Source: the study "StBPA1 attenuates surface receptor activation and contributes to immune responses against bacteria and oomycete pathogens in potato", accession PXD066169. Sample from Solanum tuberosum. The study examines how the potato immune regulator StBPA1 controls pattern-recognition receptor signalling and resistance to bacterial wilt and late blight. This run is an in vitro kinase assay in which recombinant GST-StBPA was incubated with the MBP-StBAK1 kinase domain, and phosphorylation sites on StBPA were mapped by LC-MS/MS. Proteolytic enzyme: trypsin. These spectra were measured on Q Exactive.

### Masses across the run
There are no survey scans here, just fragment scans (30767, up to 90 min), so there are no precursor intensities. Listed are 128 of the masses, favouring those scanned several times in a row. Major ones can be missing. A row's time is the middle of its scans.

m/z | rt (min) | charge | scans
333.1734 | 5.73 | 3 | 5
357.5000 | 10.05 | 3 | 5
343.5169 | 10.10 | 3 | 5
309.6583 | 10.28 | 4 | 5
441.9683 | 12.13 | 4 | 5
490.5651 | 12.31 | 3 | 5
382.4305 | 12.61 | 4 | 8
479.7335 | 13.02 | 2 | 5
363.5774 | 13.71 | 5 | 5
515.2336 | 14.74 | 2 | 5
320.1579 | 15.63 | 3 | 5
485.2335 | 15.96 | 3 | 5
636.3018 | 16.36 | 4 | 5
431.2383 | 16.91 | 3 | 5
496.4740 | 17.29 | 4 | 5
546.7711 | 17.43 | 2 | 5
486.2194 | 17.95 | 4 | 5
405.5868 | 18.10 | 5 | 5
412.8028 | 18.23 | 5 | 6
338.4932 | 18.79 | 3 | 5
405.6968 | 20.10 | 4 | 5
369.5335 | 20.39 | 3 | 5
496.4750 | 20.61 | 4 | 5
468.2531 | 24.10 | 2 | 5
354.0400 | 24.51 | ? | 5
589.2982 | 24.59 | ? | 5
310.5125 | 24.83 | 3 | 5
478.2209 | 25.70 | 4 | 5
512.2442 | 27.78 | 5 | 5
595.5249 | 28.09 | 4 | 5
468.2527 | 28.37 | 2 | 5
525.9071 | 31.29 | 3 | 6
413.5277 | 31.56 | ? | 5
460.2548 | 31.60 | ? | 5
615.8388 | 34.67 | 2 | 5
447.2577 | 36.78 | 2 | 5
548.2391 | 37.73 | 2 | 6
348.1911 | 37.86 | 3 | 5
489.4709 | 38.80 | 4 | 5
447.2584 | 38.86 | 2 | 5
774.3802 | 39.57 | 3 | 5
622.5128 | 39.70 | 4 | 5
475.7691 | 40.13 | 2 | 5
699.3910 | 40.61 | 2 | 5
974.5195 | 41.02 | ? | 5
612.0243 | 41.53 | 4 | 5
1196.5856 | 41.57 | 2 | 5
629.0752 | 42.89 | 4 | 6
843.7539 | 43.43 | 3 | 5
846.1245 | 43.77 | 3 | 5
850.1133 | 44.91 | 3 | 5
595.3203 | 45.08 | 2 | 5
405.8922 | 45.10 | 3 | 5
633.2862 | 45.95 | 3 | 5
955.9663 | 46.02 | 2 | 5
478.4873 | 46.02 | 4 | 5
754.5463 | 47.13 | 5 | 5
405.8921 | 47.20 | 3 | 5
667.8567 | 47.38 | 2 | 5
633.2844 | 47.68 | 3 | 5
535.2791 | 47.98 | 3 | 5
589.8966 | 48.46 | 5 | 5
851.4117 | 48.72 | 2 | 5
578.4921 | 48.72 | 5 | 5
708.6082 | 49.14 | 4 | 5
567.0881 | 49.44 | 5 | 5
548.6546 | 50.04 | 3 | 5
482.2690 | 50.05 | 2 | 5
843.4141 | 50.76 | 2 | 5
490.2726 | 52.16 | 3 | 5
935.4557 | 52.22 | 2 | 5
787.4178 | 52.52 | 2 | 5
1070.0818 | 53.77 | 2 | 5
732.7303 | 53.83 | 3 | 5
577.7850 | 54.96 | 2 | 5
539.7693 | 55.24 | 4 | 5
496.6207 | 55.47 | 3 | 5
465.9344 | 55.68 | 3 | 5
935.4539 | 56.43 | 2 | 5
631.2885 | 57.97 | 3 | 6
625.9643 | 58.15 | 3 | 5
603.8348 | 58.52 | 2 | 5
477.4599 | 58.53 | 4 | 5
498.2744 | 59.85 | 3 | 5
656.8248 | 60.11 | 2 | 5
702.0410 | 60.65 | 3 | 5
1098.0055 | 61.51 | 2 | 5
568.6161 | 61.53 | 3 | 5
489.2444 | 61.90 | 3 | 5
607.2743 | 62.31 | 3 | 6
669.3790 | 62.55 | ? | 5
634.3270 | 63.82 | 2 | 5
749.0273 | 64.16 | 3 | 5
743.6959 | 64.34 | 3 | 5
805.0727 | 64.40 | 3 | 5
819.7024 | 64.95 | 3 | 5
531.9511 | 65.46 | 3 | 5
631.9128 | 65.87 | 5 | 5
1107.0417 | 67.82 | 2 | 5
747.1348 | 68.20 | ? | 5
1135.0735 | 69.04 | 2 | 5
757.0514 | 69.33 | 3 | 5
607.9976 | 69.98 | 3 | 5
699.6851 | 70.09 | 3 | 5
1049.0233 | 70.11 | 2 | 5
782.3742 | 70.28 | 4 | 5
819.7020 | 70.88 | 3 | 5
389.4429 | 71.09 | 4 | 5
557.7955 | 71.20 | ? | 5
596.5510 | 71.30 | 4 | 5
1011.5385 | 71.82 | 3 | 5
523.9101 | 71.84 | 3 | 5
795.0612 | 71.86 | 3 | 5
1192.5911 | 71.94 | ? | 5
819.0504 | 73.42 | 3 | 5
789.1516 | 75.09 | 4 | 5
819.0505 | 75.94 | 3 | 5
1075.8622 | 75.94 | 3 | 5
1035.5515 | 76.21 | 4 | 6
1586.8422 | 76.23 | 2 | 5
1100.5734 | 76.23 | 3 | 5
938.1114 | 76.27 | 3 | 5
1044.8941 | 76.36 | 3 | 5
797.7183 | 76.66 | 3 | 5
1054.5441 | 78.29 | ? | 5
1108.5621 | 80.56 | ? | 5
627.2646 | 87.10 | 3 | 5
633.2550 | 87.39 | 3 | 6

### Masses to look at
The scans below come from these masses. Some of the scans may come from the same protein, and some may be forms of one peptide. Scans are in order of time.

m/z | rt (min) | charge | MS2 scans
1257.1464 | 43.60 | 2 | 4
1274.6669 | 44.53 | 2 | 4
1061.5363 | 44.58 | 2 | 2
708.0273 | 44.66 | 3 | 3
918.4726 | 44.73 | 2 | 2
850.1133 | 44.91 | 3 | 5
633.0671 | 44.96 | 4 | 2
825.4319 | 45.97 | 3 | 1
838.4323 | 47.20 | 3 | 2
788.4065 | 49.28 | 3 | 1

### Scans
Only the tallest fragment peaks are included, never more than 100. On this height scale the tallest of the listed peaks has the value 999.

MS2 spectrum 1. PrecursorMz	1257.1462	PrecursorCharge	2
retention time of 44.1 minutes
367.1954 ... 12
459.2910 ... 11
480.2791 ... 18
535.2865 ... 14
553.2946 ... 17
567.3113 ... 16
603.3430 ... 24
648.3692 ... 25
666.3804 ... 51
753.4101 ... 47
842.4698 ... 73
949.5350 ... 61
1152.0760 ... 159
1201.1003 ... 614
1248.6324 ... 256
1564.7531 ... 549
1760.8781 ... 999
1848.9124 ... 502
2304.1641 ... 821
Peaks accounted for: 459.2910 is y(4), 603.3430 is y(6) +GS, 842.4698 is y(9) +PAA, 1564.7531 is y(16), 1760.8781 is y(18) +PV, 1152.0760 is y(24)^2, 480.2791 is b(5), 567.3113 is b(6) +S, 666.3804 is b(7) +V, 753.4101 is b(8) +S, 949.5350 is b(10) +PV, 648.3692 is b(7)-18, 1248.6324 is precursor-17^2, 367.1954 is internal-PPTA, 553.2946 is internal-PPTASV
Assignment: LPPTASVSPVPTESTNAPAAGSAIQK and a sodium ion in place of a proton (+21.982 Da), position not fixed by the fragments 40%
Source protein: Nucleic acid binding protein (LOC102601596, M1CKN2), if the peptide is right

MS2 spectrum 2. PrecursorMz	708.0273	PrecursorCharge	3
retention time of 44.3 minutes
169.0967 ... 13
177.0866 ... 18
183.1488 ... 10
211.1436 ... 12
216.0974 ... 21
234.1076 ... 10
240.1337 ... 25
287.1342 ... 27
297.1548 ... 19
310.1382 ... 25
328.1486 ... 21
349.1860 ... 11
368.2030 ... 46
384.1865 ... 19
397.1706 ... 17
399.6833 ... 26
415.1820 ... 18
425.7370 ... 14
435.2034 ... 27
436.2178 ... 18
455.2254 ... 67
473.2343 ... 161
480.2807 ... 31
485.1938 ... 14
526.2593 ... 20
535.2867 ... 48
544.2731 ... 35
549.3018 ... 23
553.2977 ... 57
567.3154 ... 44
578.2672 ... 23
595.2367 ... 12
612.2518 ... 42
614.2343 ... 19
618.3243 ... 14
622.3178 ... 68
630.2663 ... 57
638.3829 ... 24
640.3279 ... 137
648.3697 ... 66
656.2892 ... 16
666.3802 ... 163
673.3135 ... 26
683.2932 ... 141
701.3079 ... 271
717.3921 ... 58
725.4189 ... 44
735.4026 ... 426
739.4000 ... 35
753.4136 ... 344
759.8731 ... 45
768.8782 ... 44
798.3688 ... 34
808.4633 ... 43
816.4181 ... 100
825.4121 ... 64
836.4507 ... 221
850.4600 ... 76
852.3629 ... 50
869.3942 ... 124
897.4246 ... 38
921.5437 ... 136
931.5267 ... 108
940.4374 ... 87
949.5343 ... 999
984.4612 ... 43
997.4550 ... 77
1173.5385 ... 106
Peaks accounted for: 177.0866 is y(2) +SA, 234.1076 is y(3) +G, 473.2343 is y(6) +PAA, 544.2731 is y(7) +A, 1173.5385 is y(13), 211.1436 is b(2) +LP, 480.2807 is b(5) +PTA, 567.3154 is b(6) +S, 666.3802 is b(7) +V, 753.4136 is b(8) +S, 850.4600 is b(9) +P, 949.5343 is b(10) +V, 216.0974 is y(3)-18, 287.1342 is y(4)-18, 455.2254 is y(6)-18, 526.2593 is y(7)-18, 549.3018 is b(6)-18, 648.3697 is b(7)-18, 735.4026 is b(8)-18, 931.5267 is b(10)-18, 183.1488 is a(2), 638.3829 is a(7), 725.4189 is a(8), 921.5437 is a(10), 169.0967 is internal-AP, 240.1337 is internal-APA, 297.1548 is internal-PAAG, 310.1382 is internal-PTE-18, 328.1486 is internal-PTE, 384.1865 is internal-TNAP, 415.1820 is internal-PTES, 553.2977 is internal-PPTASV
Assignment: LPPTASVSPVPTESTNAPAAGSA 99%
Source protein: Nucleic acid binding protein (LOC102601596, M1CKN2)

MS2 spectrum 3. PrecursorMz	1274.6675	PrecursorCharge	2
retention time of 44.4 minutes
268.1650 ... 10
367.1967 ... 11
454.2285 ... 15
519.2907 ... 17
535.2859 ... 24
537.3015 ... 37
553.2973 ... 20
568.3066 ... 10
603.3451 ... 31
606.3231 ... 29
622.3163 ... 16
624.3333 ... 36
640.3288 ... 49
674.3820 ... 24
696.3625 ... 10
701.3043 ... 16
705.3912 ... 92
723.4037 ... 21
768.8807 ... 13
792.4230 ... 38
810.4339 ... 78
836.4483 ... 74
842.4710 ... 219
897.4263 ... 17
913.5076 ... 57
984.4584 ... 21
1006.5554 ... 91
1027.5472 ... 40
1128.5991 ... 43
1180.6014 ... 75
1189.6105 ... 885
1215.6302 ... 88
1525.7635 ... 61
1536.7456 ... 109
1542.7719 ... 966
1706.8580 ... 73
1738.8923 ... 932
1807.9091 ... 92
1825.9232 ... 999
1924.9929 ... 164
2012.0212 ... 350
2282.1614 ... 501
Peaks accounted for: 603.3451 is y(6), 674.3820 is y(7) +A, 842.4710 is y(9) +PA, 913.5076 is y(10) +A, 1027.5472 is y(11) +N, 1128.5991 is y(12) +T, 1215.6302 is y(13) +S, 1542.7719 is y(16) +PTE, 1738.8923 is y(18) +PV, 1825.9232 is y(19) +S, 1924.9929 is y(20) +V, 2012.0212 is y(21) +S, 1189.6105 is y(25)^2, 268.1650 is b(2) +(cam)-LP, 537.3015 is b(5) +PTA, 624.3333 is b(6) +S, 723.4037 is b(7) +V, 810.4339 is b(8) +S, 1006.5554 is b(10) +PV, 1706.8580 is b(17), 1807.9091 is y(19)-18, 1180.6014 is y(25)-18^2, 519.2907 is b(5)-18, 606.3231 is b(6)-18, 705.3912 is b(7)-18, 792.4230 is b(8)-18, 367.1967 is internal-PPTA, 454.2285 is internal-PPTAS, 553.2973 is internal-PPTASV
Assignment: (cam)-LPPTASVSPVPTESTNAPAAGSAIQK 85%
Source protein: Nucleic acid binding protein (LOC102601596, M1CKN2)

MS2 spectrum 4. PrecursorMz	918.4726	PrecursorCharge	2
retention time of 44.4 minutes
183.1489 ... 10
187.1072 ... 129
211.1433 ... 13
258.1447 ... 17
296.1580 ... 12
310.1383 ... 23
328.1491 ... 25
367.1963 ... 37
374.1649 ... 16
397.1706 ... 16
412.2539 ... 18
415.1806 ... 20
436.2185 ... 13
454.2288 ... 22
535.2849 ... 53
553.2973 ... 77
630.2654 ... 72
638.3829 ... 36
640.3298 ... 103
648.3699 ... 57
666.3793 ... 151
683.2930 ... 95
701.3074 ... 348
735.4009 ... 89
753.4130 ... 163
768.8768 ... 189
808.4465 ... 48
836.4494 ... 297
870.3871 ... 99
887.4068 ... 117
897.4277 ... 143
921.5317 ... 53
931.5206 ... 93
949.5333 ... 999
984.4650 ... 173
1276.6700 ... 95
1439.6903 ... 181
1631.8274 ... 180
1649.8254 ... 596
Against scan 2, this peptide measures about 286.13 Da lighter. Recurring here: that scan's b(2), b(7), b(8) and b(10). Shifted by that mass: scan 2's y(6) to 187.1072 (y(2) here), y(7) to 258.1447 (y(3) here), y(13) to 887.4068 (y(9) here).
Peaks accounted for: 187.1072 is y(2) +PA, 258.1447 is y(3) +A, 887.4068 is y(9), 211.1433 is b(2) +LP, 666.3793 is b(7), 753.4130 is b(8) +S, 949.5333 is b(10) +PV, 1276.6700 is b(13) +PTE, 1649.8254 is b(17), 870.3871 is y(9)-17, 648.3699 is b(7)-18, 735.4009 is b(8)-18, 931.5206 is b(10)-18, 1631.8274 is b(17)-18, 183.1489 is a(2), 638.3829 is a(7), 921.5317 is a(10), 296.1580 is internal-PPT, 310.1383 is internal-PTE-18, 328.1491 is internal-PTE, 367.1963 is internal-PPTA, 374.1649 is internal-STNA, 415.1806 is internal-PTES, 454.2288 is internal-PPTAS, 553.2973 is internal-PPTASV
Assignment: LPPTASVSPVPTESTNAPA 90%
Source protein: Nucleic acid binding protein (LOC102601596, M1CKN2)

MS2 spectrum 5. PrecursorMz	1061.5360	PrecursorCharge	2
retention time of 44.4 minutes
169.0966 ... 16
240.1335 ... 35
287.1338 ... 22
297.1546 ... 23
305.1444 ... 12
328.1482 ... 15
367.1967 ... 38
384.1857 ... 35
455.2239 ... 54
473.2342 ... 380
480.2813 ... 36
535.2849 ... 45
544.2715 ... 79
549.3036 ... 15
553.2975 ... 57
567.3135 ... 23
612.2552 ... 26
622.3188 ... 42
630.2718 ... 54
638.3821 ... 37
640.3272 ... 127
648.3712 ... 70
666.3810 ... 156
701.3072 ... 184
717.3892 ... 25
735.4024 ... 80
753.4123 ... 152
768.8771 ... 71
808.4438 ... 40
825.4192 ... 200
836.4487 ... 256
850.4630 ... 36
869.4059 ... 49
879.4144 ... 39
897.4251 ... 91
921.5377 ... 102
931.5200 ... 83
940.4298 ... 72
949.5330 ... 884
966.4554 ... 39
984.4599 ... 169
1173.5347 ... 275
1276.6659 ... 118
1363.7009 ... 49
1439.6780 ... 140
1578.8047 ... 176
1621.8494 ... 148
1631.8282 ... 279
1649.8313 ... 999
Same neutral mass as scan 2, at another charge and at about the same time. The peaks in common include scan 2's b(6), b(7), b(8), b(9), b(10), y(6), y(7) and y(13).
Peaks accounted for: 305.1444 is y(4), 473.2342 is y(6) +PA, 544.2715 is y(7) +A, 1173.5347 is y(13), 480.2813 is b(5), 567.3135 is b(6) +S, 666.3810 is b(7) +V, 753.4123 is b(8) +S, 850.4630 is b(9) +P, 949.5330 is b(10) +V, 1276.6659 is b(13) +PTE, 1363.7009 is b(14) +S, 1578.8047 is b(16) +TN, 1649.8313 is b(17) +A, 287.1338 is y(4)-18, 455.2239 is y(6)-18, 549.3036 is b(6)-18, 648.3712 is b(7)-18, 735.4024 is b(8)-18, 931.5200 is b(10)-18, 1631.8282 is b(17)-18, 638.3821 is a(7), 921.5377 is a(10), 1621.8494 is a(17), 169.0966 is internal-AP, 240.1335 is internal-APA, 297.1546 is internal-PAAG, 328.1482 is internal-PTE, 367.1967 is internal-PPTA, 384.1857 is internal-TNAP, 553.2975 is internal-PPTASV, 630.2718 is internal-PTESTN
Assignment: LPPTASVSPVPTESTNAPAAGSA 99%
Source protein: Nucleic acid binding protein (LOC102601596, M1CKN2)

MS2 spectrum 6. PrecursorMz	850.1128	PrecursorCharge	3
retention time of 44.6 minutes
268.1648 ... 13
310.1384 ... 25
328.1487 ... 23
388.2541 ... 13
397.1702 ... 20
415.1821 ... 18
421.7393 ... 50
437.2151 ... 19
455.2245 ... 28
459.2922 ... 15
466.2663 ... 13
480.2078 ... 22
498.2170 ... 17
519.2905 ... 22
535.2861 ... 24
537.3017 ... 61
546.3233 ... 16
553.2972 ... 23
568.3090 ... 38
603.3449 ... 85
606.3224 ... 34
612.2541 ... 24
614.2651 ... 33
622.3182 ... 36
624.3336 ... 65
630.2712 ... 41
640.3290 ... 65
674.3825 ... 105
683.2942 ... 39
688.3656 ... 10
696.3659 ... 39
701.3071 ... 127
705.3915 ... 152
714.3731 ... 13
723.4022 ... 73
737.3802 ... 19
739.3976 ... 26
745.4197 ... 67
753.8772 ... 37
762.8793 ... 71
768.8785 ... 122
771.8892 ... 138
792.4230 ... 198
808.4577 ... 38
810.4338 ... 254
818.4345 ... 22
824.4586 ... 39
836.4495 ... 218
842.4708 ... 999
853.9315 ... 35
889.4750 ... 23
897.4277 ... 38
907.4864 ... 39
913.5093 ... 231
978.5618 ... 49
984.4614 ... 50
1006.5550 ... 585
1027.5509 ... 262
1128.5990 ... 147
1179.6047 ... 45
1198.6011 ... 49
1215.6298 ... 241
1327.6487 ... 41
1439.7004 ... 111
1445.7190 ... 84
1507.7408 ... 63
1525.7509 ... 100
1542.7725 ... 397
Same neutral mass as scan 3, in a different charge state and at about the same time. The peaks in common include that scan's y(6), y(7), y(9), y(10), y(11), y(12), y(13) and y(16).
Peaks accounted for: 388.2541 is y(3) +IQK, 459.2922 is y(4) +A, 546.3233 is y(5) +S, 603.3449 is y(6) +G, 674.3825 is y(7) +A, 745.4197 is y(8) +A, 842.4708 is y(9) +P, 421.7393 is y(9)^2, 913.5093 is y(10) +A, 1027.5509 is y(11) +N, 1128.5990 is y(12) +T, 1215.6298 is y(13) +S, 1445.7190 is y(15) +TE, 1542.7725 is y(16) +P, 771.8892 is y(16)^2, 268.1648 is b(2) +(cam)-LP, 466.2663 is b(4) +PT, 537.3017 is b(5) +A, 624.3336 is b(6) +S, 723.4022 is b(7) +V, 810.4338 is b(8) +S, 907.4864 is b(9) +P, 1006.5550 is b(10) +V, 824.4586 is y(9)-18, 1198.6011 is y(13)-17, 1327.6487 is y(14)-17, 1525.7509 is y(16)-17, 762.8793 is y(16)-18^2, 519.2905 is b(5)-18, 606.3224 is b(6)-18, 705.3915 is b(7)-18, 792.4230 is b(8)-18, 889.4750 is b(9)-18, 978.5618 is a(10), 310.1384 is internal-PTE-18, 328.1487 is internal-PTE, 415.1821 is internal-PTES, 455.2245 is internal-PAAGSA, 553.2972 is internal-PPTASV, 630.2712 is internal-PTESTN
Assignment: (cam)-LPPTASVSPVPTESTNAPAAGSAIQK 70%
Source protein: Nucleic acid binding protein (LOC102601596, M1CKN2), if the peptide is right

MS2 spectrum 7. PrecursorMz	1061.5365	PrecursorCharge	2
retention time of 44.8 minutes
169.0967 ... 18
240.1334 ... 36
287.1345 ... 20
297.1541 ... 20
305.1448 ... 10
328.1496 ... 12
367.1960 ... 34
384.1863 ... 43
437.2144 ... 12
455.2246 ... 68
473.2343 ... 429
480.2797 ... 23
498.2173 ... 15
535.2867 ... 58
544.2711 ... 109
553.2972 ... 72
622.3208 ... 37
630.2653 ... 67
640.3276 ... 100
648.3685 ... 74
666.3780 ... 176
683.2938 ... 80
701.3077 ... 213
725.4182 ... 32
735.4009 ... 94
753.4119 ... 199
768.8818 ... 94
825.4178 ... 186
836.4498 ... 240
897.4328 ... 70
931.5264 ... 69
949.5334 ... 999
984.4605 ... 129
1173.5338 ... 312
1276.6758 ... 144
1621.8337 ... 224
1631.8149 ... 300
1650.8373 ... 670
The same precursor as scan 5 and at about the same time. The peaks in common include scan 5's b(7), b(8), b(10), b(13), y(4), y(6), y(7) and y(13).
Peaks accounted for: 305.1448 is y(4), 473.2343 is y(6) +PA, 544.2711 is y(7) +A, 1173.5338 is y(13), 480.2797 is b(5), 666.3780 is b(7) +SV, 753.4119 is b(8) +S, 949.5334 is b(10) +PV, 1276.6758 is b(13) +PTE, 287.1345 is y(4)-18, 455.2246 is y(6)-18, 648.3685 is b(7)-18, 735.4009 is b(8)-18, 931.5264 is b(10)-18, 1631.8149 is b(17)-18, 725.4182 is a(8), 169.0967 is internal-AP, 240.1334 is internal-APA, 297.1541 is internal-PAAG, 328.1496 is internal-PTE, 367.1960 is internal-PPTA, 384.1863 is internal-TNAP, 553.2972 is internal-PPTASV
Assignment: LPPTASVSPVPTESTNAPAAGSA 90%
Source protein: Nucleic acid binding protein (LOC102601596, M1CKN2)

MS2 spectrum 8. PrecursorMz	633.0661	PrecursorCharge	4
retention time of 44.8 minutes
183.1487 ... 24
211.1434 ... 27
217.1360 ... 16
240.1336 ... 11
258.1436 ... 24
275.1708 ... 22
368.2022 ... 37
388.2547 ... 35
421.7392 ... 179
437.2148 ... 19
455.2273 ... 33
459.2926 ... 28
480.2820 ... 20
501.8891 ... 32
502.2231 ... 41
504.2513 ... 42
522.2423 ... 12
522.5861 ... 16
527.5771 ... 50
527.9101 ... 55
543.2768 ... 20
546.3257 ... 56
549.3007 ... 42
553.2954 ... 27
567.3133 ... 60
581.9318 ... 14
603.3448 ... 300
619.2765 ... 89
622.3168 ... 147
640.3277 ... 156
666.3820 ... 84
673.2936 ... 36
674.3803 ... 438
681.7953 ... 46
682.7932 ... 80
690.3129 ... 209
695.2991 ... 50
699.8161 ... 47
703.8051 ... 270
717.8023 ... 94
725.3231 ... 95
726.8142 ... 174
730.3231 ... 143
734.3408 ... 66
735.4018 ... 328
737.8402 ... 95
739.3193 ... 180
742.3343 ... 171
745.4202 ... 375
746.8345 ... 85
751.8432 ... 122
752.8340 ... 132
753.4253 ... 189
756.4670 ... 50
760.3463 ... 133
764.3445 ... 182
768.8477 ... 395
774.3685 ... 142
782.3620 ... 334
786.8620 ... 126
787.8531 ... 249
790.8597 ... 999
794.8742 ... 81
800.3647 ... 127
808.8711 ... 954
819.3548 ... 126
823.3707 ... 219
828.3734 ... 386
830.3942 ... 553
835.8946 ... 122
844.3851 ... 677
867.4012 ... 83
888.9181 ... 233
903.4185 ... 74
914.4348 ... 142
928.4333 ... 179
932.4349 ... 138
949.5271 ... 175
Against scan 2, this peptide measures about 407.18 Da heavier. The peaks in common include that scan's b(2), b(5), b(6), b(7) and b(10).
Peaks accounted for: 275.1708 is y(2) +QK, 388.2547 is y(3) +I, 459.2926 is y(4) +A, 546.3257 is y(5) +S, 603.3448 is y(6) +G, 674.3803 is y(7) +A, 745.4202 is y(8) +A, 421.7392 is y(9)^2 +P, 742.3343 is y(15)^2, 790.8597 is y(16)^2 +P, 888.9181 is y(18)^2 +PV, 932.4349 is y(19)^2 +S, 211.1434 is b(2) +LP, 480.2820 is b(5) +PTA, 567.3133 is b(6) +S, 666.3820 is b(7) +V, 949.5271 is b(10) +SPV, 258.1436 is y(2)-17, 549.3007 is b(6)-18, 735.4018 is b(8)-18, 183.1487 is a(2), 240.1336 is internal-APA, 455.2273 is internal-PAAGSA, 543.2768 is internal-PTASVS, 553.2954 is internal-PPTASV
Assignment: LPPTASVSPVPTESTNAPAAGSAIQK with a calcium ion in place of two protons (+37.947 Da) (unlocalised) 90%
Source protein: Nucleic acid binding protein (LOC102601596, M1CKN2)

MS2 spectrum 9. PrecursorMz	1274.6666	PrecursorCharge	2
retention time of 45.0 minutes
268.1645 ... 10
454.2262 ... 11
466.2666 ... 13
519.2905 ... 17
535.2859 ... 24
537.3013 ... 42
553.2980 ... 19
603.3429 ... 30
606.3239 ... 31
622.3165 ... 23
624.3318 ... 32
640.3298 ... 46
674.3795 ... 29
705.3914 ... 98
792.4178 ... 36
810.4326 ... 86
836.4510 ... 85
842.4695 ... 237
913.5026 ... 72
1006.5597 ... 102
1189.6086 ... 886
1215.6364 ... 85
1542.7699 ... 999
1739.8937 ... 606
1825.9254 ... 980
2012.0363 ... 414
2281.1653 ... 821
Same precursor as scan 3. Recurring here: scan 3's y(7), y(9), y(10), y(13), y(16), y(19), y(21) and y(25)^2.
Peaks accounted for: 603.3429 is y(6), 674.3795 is y(7) +A, 842.4695 is y(9) +PA, 913.5026 is y(10) +A, 1215.6364 is y(13) +STN, 1542.7699 is y(16) +PTE, 1825.9254 is y(19) +SPV, 2012.0363 is y(21) +SV, 2281.1653 is y(24) +PTA, 1189.6086 is y(25)^2 +P, 268.1645 is b(2) +(cam)-LP, 466.2666 is b(4) +PT, 537.3013 is b(5) +A, 624.3318 is b(6) +S, 810.4326 is b(8) +VS, 1006.5597 is b(10) +PV, 519.2905 is b(5)-18, 606.3239 is b(6)-18, 705.3914 is b(7)-18, 792.4178 is b(8)-18, 454.2262 is internal-PPTAS, 553.2980 is internal-PPTASV
Assignment: (cam)-LPPTASVSPVPTESTNAPAAGSAIQK 85%
Source protein: Nucleic acid binding protein (LOC102601596, M1CKN2)

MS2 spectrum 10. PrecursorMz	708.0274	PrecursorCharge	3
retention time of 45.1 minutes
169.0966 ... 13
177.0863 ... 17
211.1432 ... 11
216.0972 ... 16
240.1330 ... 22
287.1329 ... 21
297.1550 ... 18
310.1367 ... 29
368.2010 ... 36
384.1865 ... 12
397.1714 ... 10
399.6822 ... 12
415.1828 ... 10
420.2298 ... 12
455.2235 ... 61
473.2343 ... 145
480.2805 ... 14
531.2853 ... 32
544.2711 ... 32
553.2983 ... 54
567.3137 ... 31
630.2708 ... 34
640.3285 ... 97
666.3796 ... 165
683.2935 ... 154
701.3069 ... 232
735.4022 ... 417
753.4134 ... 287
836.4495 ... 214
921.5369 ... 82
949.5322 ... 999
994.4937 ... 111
Same precursor as scan 2. Shared peaks include scan 2's b(5), b(6), b(7), b(8), b(10), y(2), y(6) and y(7).
Peaks accounted for: 177.0863 is y(2) +SA, 473.2343 is y(6), 544.2711 is y(7) +A, 211.1432 is b(2) +LP, 480.2805 is b(5) +PTA, 567.3137 is b(6) +S, 666.3796 is b(7) +V, 753.4134 is b(8) +S, 949.5322 is b(10) +PV, 216.0972 is y(3)-18, 287.1329 is y(4)-18, 455.2235 is y(6)-18, 735.4022 is b(8)-18, 921.5369 is a(10), 169.0966 is internal-AP, 240.1330 is internal-APA, 297.1550 is internal-PAAG, 384.1865 is internal-TNAP, 415.1828 is internal-PTES, 553.2983 is internal-PPTASV, 630.2708 is internal-PTESTN
Assignment: LPPTASVSPVPTESTNAPAAGSA 90%
Source protein: Nucleic acid binding protein (LOC102601596, M1CKN2)

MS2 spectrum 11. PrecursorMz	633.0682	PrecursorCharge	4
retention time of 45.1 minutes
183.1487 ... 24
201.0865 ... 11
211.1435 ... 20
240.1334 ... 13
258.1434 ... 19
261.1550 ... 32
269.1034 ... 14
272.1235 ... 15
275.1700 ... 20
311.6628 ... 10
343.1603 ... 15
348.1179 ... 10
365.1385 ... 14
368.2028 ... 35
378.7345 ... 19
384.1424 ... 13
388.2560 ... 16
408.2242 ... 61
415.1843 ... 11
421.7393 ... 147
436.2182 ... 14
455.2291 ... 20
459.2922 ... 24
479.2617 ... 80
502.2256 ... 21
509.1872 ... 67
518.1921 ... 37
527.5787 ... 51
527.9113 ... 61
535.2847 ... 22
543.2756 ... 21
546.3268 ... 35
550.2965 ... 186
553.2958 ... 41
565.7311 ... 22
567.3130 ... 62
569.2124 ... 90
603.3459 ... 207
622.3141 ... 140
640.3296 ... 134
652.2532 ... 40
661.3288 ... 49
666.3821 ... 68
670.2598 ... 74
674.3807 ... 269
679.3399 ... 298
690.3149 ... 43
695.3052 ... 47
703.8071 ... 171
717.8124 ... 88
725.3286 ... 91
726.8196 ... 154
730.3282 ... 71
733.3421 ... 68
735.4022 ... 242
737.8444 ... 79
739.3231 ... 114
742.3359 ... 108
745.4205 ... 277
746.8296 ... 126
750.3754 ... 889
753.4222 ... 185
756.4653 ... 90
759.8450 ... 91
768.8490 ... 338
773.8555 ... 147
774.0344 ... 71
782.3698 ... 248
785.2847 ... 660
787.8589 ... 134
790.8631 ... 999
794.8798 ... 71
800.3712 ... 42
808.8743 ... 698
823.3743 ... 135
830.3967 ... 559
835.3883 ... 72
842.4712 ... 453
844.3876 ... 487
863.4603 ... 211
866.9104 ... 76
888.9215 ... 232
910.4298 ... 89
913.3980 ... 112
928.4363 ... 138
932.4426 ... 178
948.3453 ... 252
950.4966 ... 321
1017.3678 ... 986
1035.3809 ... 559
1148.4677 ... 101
Same precursor as scan 8 and at about the same time. Shared peaks include that scan's y(6), y(7), y(8), y(9)^2, y(15)^2, y(16)^2, y(18)^2 and y(19)^2.
Peaks accounted for: 275.1700 is y(2) +QK, 388.2560 is y(3) +I, 459.2922 is y(4) +A, 546.3268 is y(5) +S, 603.3459 is y(6) +G, 674.3807 is y(7) +A, 745.4205 is y(8) +A, 842.4712 is y(9) +P, 421.7393 is y(9)^2, 742.3359 is y(15)^2, 790.8631 is y(16)^2 +P, 888.9215 is y(18)^2 +PV, 932.4426 is y(19)^2 +S, 211.1435 is b(2) +LP, 567.3130 is b(6), 666.3821 is b(7) +V, 753.4222 is b(8) +S, 258.1434 is y(2)-17, 735.4022 is b(8)-18, 183.1487 is a(2), 240.1334 is internal-APA, 543.2756 is internal-PTASVS, 553.2958 is internal-PPTASV
Assignment: LPPTASVSPVPTESTNAPAAGSAIQK, carrying a calcium ion in place of two protons (+37.947 Da) at an undetermined site 90%
Source protein: Nucleic acid binding protein (LOC102601596, M1CKN2)

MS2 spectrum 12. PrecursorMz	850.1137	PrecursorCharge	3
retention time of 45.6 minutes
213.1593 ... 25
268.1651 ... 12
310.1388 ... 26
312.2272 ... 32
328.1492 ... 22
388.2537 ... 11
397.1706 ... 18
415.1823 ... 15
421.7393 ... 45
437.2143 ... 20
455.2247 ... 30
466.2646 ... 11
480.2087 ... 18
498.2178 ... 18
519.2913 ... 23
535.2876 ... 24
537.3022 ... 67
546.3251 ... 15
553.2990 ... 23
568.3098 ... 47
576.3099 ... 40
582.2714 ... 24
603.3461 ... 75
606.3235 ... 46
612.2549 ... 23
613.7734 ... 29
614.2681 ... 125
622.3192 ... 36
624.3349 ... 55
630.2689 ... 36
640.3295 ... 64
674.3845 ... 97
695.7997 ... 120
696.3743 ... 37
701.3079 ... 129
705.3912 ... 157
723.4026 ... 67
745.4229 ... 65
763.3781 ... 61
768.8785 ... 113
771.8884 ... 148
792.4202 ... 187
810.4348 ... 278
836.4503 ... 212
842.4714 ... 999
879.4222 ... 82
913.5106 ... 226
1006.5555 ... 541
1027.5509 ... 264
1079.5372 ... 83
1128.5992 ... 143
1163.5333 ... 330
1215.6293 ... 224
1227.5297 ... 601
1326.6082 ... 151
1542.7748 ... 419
The same neutral mass as scan 9, in a different charge state. Recurring here: that scan's b(8), b(10), y(6), y(7), y(9), y(10), y(13) and y(16).
Peaks accounted for: 388.2537 is y(3) +IQK, 546.3251 is y(5) +SA, 603.3461 is y(6) +G, 674.3845 is y(7) +A, 745.4229 is y(8) +A, 842.4714 is y(9) +P, 421.7393 is y(9)^2, 913.5106 is y(10) +A, 1027.5509 is y(11) +N, 1128.5992 is y(12) +T, 1215.6293 is y(13) +S, 1542.7748 is y(16) +PTE, 771.8884 is y(16)^2, 268.1651 is b(2) +(cam)-LP, 466.2646 is b(4) +PT, 537.3022 is b(5) +A, 624.3349 is b(6) +S, 723.4026 is b(7) +V, 810.4348 is b(8) +S, 1006.5555 is b(10) +PV, 763.3781 is y(16)-17^2, 519.2913 is b(5)-18, 606.3235 is b(6)-18, 705.3912 is b(7)-18, 792.4202 is b(8)-18, 310.1388 is internal-PTE-18, 328.1492 is internal-PTE, 415.1823 is internal-PTES, 455.2247 is internal-PAAGSA, 553.2990 is internal-PPTASV, 630.2689 is internal-PTESTN
Assignment: (cam)-LPPTASVSPVPTESTNAPAAGSAIQK 70%
Source protein: Nucleic acid binding protein (LOC102601596, M1CKN2), if the peptide is right

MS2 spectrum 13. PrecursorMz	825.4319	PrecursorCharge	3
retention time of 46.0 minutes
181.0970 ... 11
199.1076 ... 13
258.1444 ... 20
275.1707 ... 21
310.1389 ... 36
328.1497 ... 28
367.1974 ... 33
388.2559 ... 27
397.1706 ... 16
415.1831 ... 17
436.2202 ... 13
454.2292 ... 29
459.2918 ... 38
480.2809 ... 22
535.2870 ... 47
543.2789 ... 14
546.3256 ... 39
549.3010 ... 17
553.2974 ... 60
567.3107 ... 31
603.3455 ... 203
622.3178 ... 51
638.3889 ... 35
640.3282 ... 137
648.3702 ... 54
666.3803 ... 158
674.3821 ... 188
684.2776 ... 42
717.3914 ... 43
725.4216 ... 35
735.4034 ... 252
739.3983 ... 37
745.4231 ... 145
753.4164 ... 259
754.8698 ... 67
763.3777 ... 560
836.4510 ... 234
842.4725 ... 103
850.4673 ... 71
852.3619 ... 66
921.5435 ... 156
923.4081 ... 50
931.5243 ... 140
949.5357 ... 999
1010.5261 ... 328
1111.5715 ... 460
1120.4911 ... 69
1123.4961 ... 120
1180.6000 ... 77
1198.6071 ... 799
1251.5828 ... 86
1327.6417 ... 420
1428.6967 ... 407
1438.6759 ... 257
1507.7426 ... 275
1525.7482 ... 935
Compared with scan 9, this peptide measures about 74.04 Da lighter. Shared peaks include scan 9's y(6), y(7) and y(9).
Peaks accounted for: 275.1707 is y(2) +QK, 388.2559 is y(3) +I, 459.2918 is y(4) +A, 546.3256 is y(5) +S, 603.3455 is y(6) +G, 674.3821 is y(7) +A, 745.4231 is y(8) +A, 842.4725 is y(9) +P, 1010.5261 is y(11) +N(-nh3)A, 1111.5715 is y(12) +T, 1198.6071 is y(13) +S, 1327.6417 is y(14) +E, 1428.6967 is y(15) +T, 1525.7482 is y(16) +P, 763.3777 is y(16)^2, 480.2809 is b(5), 567.3107 is b(6) +S, 666.3803 is b(7) +V, 753.4164 is b(8) +S, 850.4673 is b(9) +P, 949.5357 is b(10) +V, 258.1444 is y(2)-17, 1180.6000 is y(13)-18, 1507.7426 is y(16)-18, 754.8698 is y(16)-17^2, 549.3010 is b(6)-18, 648.3702 is b(7)-18, 735.4034 is b(8)-18, 931.5243 is b(10)-18, 638.3889 is a(7), 725.4216 is a(8), 921.5435 is a(10), 181.0970 is internal-PT-18, 199.1076 is internal-PT, 310.1389 is internal-PTE-18, 328.1497 is internal-PTE, 367.1974 is internal-PPTA, 415.1831 is internal-PTES, 454.2292 is internal-PPTAS, 543.2789 is internal-PTASVS, 553.2974 is internal-PPTASV
Assignment: LPPTASVSPVPTESTN(-nh3)APAAGSAIQK 75%
Source protein: Nucleic acid binding protein (LOC102601596, M1CKN2), if the peptide is right

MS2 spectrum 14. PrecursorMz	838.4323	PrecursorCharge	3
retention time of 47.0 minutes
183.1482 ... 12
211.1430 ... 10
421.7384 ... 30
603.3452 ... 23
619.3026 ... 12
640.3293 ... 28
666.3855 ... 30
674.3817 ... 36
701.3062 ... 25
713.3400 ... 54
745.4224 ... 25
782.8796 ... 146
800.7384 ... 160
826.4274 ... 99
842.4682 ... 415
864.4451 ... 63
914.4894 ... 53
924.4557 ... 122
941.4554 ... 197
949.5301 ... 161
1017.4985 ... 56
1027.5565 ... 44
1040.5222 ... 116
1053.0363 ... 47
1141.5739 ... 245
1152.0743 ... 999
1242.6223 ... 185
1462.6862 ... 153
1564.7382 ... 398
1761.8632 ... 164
Peaks accounted for: 603.3452 is y(6), 674.3817 is y(7) +A, 745.4224 is y(8) +A, 842.4682 is y(9) +P, 421.7384 is y(9)^2, 1027.5565 is y(11) +NA, 1564.7382 is y(16), 782.8796 is y(16)^2, 924.4557 is y(19)^2 +SPV, 1017.4985 is y(21)^2 +SV, 1053.0363 is y(22)^2 +A, 1152.0743 is y(24)^2 +PT, 800.7384 is y(25)^3 +P, 211.1430 is b(2) +LP, 666.3855 is b(7), 949.5301 is b(10) +SPV, 183.1482 is a(2)
Assignment: LPPTASVSPVPTESTNAPAAGSAIQK + a sodium ion in place of a proton (+21.982 Da) (site open) 40%
Source protein: Nucleic acid binding protein (LOC102601596, M1CKN2), if the peptide is right

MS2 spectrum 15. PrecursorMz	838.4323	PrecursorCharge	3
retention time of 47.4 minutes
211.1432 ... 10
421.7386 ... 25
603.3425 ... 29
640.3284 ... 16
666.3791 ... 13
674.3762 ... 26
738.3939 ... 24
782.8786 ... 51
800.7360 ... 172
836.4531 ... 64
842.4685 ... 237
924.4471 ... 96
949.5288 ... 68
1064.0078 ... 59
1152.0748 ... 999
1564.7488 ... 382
Peaks accounted for: 603.3425 is y(6), 674.3762 is y(7) +A, 842.4685 is y(9) +PA, 421.7386 is y(9)^2, 1564.7488 is y(16), 782.8786 is y(16)^2, 924.4471 is y(19)^2 +SPV, 1152.0748 is y(24)^2, 800.7360 is y(25)^3 +P, 211.1432 is b(2) +LP, 666.3791 is b(7), 949.5288 is b(10) +SPV
Assignment: LPPTASVSPVPTESTNAPAAGSAIQK + a sodium ion in place of a proton (+21.982 Da) (site open) 40%
Source protein: Nucleic acid binding protein (LOC102601596, M1CKN2), if the peptide is right

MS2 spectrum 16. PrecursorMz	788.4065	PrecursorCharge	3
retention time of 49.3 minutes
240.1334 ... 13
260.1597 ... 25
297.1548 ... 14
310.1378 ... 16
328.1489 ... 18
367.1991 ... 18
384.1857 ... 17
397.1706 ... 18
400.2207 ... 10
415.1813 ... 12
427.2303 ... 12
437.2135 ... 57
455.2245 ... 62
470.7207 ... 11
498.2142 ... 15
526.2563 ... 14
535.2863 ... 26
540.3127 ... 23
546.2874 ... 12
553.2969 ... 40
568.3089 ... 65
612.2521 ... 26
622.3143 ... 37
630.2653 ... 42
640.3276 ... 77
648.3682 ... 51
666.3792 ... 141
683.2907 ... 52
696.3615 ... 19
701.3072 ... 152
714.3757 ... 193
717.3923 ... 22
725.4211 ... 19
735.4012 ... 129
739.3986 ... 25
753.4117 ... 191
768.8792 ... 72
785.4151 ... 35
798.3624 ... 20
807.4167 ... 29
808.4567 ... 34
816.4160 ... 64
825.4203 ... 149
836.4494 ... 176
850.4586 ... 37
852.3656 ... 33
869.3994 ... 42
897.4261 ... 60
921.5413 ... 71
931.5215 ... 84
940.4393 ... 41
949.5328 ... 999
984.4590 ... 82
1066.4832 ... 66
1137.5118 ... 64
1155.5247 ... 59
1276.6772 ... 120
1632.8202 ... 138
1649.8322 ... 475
Compared with scan 10, the neutral mass is about 241.14 Da heavier. Recurring here: scan 10's b(7), b(8) and b(10). Moved by the same mass: that scan's y(6) to 714.3757 (y(8) here), y(7) to 785.4151 (y(9) here).
Peaks accounted for: 260.1597 is y(2) +IQ, 546.2874 is y(6), 714.3757 is y(8) +PA, 785.4151 is y(9) +A, 666.3792 is b(7), 753.4117 is b(8) +S, 850.4586 is b(9) +P, 949.5328 is b(10) +V, 1276.6772 is b(13) +PTE, 1649.8322 is b(17), 400.2207 is y(4)-18, 696.3615 is y(8)-18, 648.3682 is b(7)-18, 735.4012 is b(8)-18, 931.5215 is b(10)-18, 1632.8202 is b(17)-17, 725.4211 is a(8), 921.5413 is a(10), 240.1334 is internal-APA, 297.1548 is internal-PAAG, 310.1378 is internal-PTE-18, 328.1489 is internal-PTE, 367.1991 is internal-PPTA, 384.1857 is internal-TNAP, 415.1813 is internal-PTES, 455.2245 is internal-PAAGSA, 553.2969 is internal-PPTASV
Assignment: LPPTASVSPVPTESTNAPAAGSAIQ 90%
Source protein: Nucleic acid binding protein (LOC102601596, M1CKN2)

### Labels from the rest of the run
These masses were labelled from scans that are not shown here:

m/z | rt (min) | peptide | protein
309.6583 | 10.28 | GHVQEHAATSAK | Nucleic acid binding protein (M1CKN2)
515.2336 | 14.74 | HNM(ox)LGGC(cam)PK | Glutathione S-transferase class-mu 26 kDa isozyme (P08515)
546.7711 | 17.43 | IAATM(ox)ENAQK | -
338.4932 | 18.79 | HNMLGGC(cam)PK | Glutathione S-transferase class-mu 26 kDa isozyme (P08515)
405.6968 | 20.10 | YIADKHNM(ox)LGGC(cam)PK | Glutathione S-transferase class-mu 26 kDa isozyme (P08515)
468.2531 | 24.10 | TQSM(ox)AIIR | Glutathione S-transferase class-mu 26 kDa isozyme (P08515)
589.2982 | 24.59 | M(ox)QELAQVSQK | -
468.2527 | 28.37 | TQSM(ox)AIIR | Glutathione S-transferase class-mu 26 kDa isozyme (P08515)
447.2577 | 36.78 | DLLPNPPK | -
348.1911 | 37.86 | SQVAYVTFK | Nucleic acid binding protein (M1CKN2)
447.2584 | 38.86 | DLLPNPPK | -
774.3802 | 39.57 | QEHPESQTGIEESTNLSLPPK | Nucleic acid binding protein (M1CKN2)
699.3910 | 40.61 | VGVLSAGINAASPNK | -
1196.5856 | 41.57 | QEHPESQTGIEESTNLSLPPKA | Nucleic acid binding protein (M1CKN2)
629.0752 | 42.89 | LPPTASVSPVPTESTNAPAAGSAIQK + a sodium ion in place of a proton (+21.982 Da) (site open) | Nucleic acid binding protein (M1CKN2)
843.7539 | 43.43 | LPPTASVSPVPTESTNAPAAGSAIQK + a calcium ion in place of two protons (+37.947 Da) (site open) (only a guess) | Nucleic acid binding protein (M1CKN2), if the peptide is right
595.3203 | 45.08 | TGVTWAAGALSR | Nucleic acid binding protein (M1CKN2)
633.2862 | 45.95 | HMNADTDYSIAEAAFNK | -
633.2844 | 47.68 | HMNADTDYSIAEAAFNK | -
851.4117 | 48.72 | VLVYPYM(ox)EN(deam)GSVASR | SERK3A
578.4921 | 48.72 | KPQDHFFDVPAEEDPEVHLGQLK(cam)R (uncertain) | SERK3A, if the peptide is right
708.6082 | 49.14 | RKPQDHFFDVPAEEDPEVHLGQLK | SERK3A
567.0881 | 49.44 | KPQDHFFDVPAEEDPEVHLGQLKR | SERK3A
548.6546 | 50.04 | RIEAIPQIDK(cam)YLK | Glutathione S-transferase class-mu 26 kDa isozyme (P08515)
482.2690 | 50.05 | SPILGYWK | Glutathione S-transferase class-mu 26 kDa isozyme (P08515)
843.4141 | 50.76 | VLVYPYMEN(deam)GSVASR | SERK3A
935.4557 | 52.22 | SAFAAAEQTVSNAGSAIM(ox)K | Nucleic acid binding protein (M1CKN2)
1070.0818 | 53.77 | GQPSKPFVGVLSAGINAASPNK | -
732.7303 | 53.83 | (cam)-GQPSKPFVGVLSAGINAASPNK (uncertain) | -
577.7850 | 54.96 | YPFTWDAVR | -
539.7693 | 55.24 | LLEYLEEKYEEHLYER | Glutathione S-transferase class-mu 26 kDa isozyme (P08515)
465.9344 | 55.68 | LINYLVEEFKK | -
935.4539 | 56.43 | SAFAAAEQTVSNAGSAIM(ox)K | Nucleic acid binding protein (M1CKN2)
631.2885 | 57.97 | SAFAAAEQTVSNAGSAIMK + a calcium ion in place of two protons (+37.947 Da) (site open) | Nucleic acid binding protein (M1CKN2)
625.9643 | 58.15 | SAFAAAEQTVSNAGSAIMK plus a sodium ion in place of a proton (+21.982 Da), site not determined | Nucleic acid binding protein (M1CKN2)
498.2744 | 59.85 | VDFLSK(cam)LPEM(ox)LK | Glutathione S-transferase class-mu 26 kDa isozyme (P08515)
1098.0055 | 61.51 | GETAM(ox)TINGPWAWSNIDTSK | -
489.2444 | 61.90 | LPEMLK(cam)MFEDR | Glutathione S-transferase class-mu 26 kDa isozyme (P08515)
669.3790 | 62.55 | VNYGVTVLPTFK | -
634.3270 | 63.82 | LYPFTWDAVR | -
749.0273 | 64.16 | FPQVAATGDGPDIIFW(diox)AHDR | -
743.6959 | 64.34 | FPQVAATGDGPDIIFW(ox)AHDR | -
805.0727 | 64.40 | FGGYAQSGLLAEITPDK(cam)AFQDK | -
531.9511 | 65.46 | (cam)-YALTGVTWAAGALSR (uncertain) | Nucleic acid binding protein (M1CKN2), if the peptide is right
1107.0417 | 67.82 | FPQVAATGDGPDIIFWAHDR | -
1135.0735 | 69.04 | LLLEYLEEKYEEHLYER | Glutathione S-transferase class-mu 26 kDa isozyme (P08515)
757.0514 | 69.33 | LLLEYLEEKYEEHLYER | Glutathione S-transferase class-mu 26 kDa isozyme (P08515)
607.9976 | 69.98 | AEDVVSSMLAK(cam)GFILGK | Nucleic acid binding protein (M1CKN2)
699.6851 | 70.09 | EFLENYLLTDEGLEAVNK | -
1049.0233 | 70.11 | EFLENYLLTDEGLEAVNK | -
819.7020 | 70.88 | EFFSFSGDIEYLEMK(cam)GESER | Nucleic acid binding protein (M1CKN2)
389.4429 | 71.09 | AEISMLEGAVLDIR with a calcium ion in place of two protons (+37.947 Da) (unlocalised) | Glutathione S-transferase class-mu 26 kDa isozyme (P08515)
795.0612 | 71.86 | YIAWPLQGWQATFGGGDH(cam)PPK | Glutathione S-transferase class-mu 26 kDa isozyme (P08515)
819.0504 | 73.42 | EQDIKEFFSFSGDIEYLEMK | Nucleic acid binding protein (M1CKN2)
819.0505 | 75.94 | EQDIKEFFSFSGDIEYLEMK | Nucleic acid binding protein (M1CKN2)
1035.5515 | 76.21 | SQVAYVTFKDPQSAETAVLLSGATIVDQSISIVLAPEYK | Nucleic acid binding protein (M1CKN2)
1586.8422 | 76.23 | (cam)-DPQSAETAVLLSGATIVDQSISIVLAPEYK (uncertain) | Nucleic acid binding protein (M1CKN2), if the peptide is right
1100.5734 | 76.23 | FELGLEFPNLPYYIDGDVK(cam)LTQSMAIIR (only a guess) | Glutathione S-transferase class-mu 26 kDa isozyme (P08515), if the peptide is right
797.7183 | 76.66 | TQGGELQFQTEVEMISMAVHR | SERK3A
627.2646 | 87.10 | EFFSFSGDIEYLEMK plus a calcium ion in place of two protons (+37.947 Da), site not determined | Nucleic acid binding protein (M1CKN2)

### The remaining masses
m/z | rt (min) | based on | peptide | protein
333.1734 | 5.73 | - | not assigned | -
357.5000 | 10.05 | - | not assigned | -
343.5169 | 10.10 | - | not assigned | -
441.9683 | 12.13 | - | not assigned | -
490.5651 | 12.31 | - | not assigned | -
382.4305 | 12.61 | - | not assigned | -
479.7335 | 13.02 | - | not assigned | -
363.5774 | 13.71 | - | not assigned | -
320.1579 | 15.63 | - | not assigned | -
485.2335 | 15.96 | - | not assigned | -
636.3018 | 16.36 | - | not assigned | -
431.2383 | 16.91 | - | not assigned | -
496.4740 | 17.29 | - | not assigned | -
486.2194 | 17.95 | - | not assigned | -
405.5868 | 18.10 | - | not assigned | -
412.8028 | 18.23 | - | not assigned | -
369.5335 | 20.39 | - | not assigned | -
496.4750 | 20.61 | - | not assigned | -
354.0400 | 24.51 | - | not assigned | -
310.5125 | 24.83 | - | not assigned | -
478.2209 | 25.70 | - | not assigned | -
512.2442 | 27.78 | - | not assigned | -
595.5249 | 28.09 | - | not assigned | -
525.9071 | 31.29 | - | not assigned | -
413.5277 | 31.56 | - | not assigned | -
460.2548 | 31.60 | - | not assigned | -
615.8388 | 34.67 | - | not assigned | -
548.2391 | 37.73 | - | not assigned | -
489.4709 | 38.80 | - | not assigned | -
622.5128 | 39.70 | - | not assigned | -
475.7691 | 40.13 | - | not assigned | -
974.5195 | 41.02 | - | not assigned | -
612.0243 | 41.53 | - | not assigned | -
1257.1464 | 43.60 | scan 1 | LPPTASVSPVPTESTNAPAAGSAIQK plus a sodium ion in place of a proton (+21.982 Da), site not determined (only a guess) | Nucleic acid binding protein (M1CKN2), if the peptide is right
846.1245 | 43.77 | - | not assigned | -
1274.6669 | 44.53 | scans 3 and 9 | (cam)-LPPTASVSPVPTESTNAPAAGSAIQK | Nucleic acid binding protein (M1CKN2)
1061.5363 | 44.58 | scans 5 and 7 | LPPTASVSPVPTESTNAPAAGSA | Nucleic acid binding protein (M1CKN2)
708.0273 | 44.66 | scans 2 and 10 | LPPTASVSPVPTESTNAPAAGSA | Nucleic acid binding protein (M1CKN2)
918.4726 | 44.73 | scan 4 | LPPTASVSPVPTESTNAPA | Nucleic acid binding protein (M1CKN2)
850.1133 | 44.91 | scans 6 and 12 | (cam)-LPPTASVSPVPTESTNAPAAGSAIQK (uncertain) | Nucleic acid binding protein (M1CKN2), if the peptide is right
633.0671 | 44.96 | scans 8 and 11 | LPPTASVSPVPTESTNAPAAGSAIQK with a calcium ion in place of two protons (+37.947 Da); the site is not settled | Nucleic acid binding protein (M1CKN2)
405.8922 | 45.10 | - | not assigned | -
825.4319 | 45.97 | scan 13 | LPPTASVSPVPTESTN(-nh3)APAAGSAIQK (uncertain) | Nucleic acid binding protein (M1CKN2), if the peptide is right
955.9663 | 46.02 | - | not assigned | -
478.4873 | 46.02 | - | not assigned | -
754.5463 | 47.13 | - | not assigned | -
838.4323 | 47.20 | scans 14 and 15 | LPPTASVSPVPTESTNAPAAGSAIQK with a sodium ion in place of a proton (+21.982 Da) (unlocalised) (only a guess) | Nucleic acid binding protein (M1CKN2), if the peptide is right
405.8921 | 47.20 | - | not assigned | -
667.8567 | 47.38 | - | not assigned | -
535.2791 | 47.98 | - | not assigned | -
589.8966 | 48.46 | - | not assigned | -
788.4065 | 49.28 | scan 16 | LPPTASVSPVPTESTNAPAAGSAIQ | Nucleic acid binding protein (M1CKN2)
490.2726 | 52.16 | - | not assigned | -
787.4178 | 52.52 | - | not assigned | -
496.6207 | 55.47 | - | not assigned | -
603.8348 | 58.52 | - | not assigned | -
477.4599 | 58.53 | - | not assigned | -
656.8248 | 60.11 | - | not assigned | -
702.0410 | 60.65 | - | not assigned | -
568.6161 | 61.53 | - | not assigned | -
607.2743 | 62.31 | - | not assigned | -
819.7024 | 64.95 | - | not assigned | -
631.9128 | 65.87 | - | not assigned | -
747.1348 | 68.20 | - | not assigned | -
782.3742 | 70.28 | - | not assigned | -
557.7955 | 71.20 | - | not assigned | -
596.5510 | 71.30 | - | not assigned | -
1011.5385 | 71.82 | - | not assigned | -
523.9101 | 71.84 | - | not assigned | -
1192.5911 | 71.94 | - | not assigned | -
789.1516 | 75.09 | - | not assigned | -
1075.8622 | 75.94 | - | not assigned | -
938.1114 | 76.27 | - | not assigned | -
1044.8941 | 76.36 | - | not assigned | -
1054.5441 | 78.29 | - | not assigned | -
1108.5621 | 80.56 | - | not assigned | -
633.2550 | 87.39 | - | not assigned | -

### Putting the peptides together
- Scans 2, 3, 4, 5, 7, 8, 9, 10, 11 and 16: 4 peptides of Nucleic acid binding protein (LOC102601596, M1CKN2). These scans cover residues 81-106 of its 340 residues. Scans 1, 6, 12, 13, 14 and 15 may belong here too.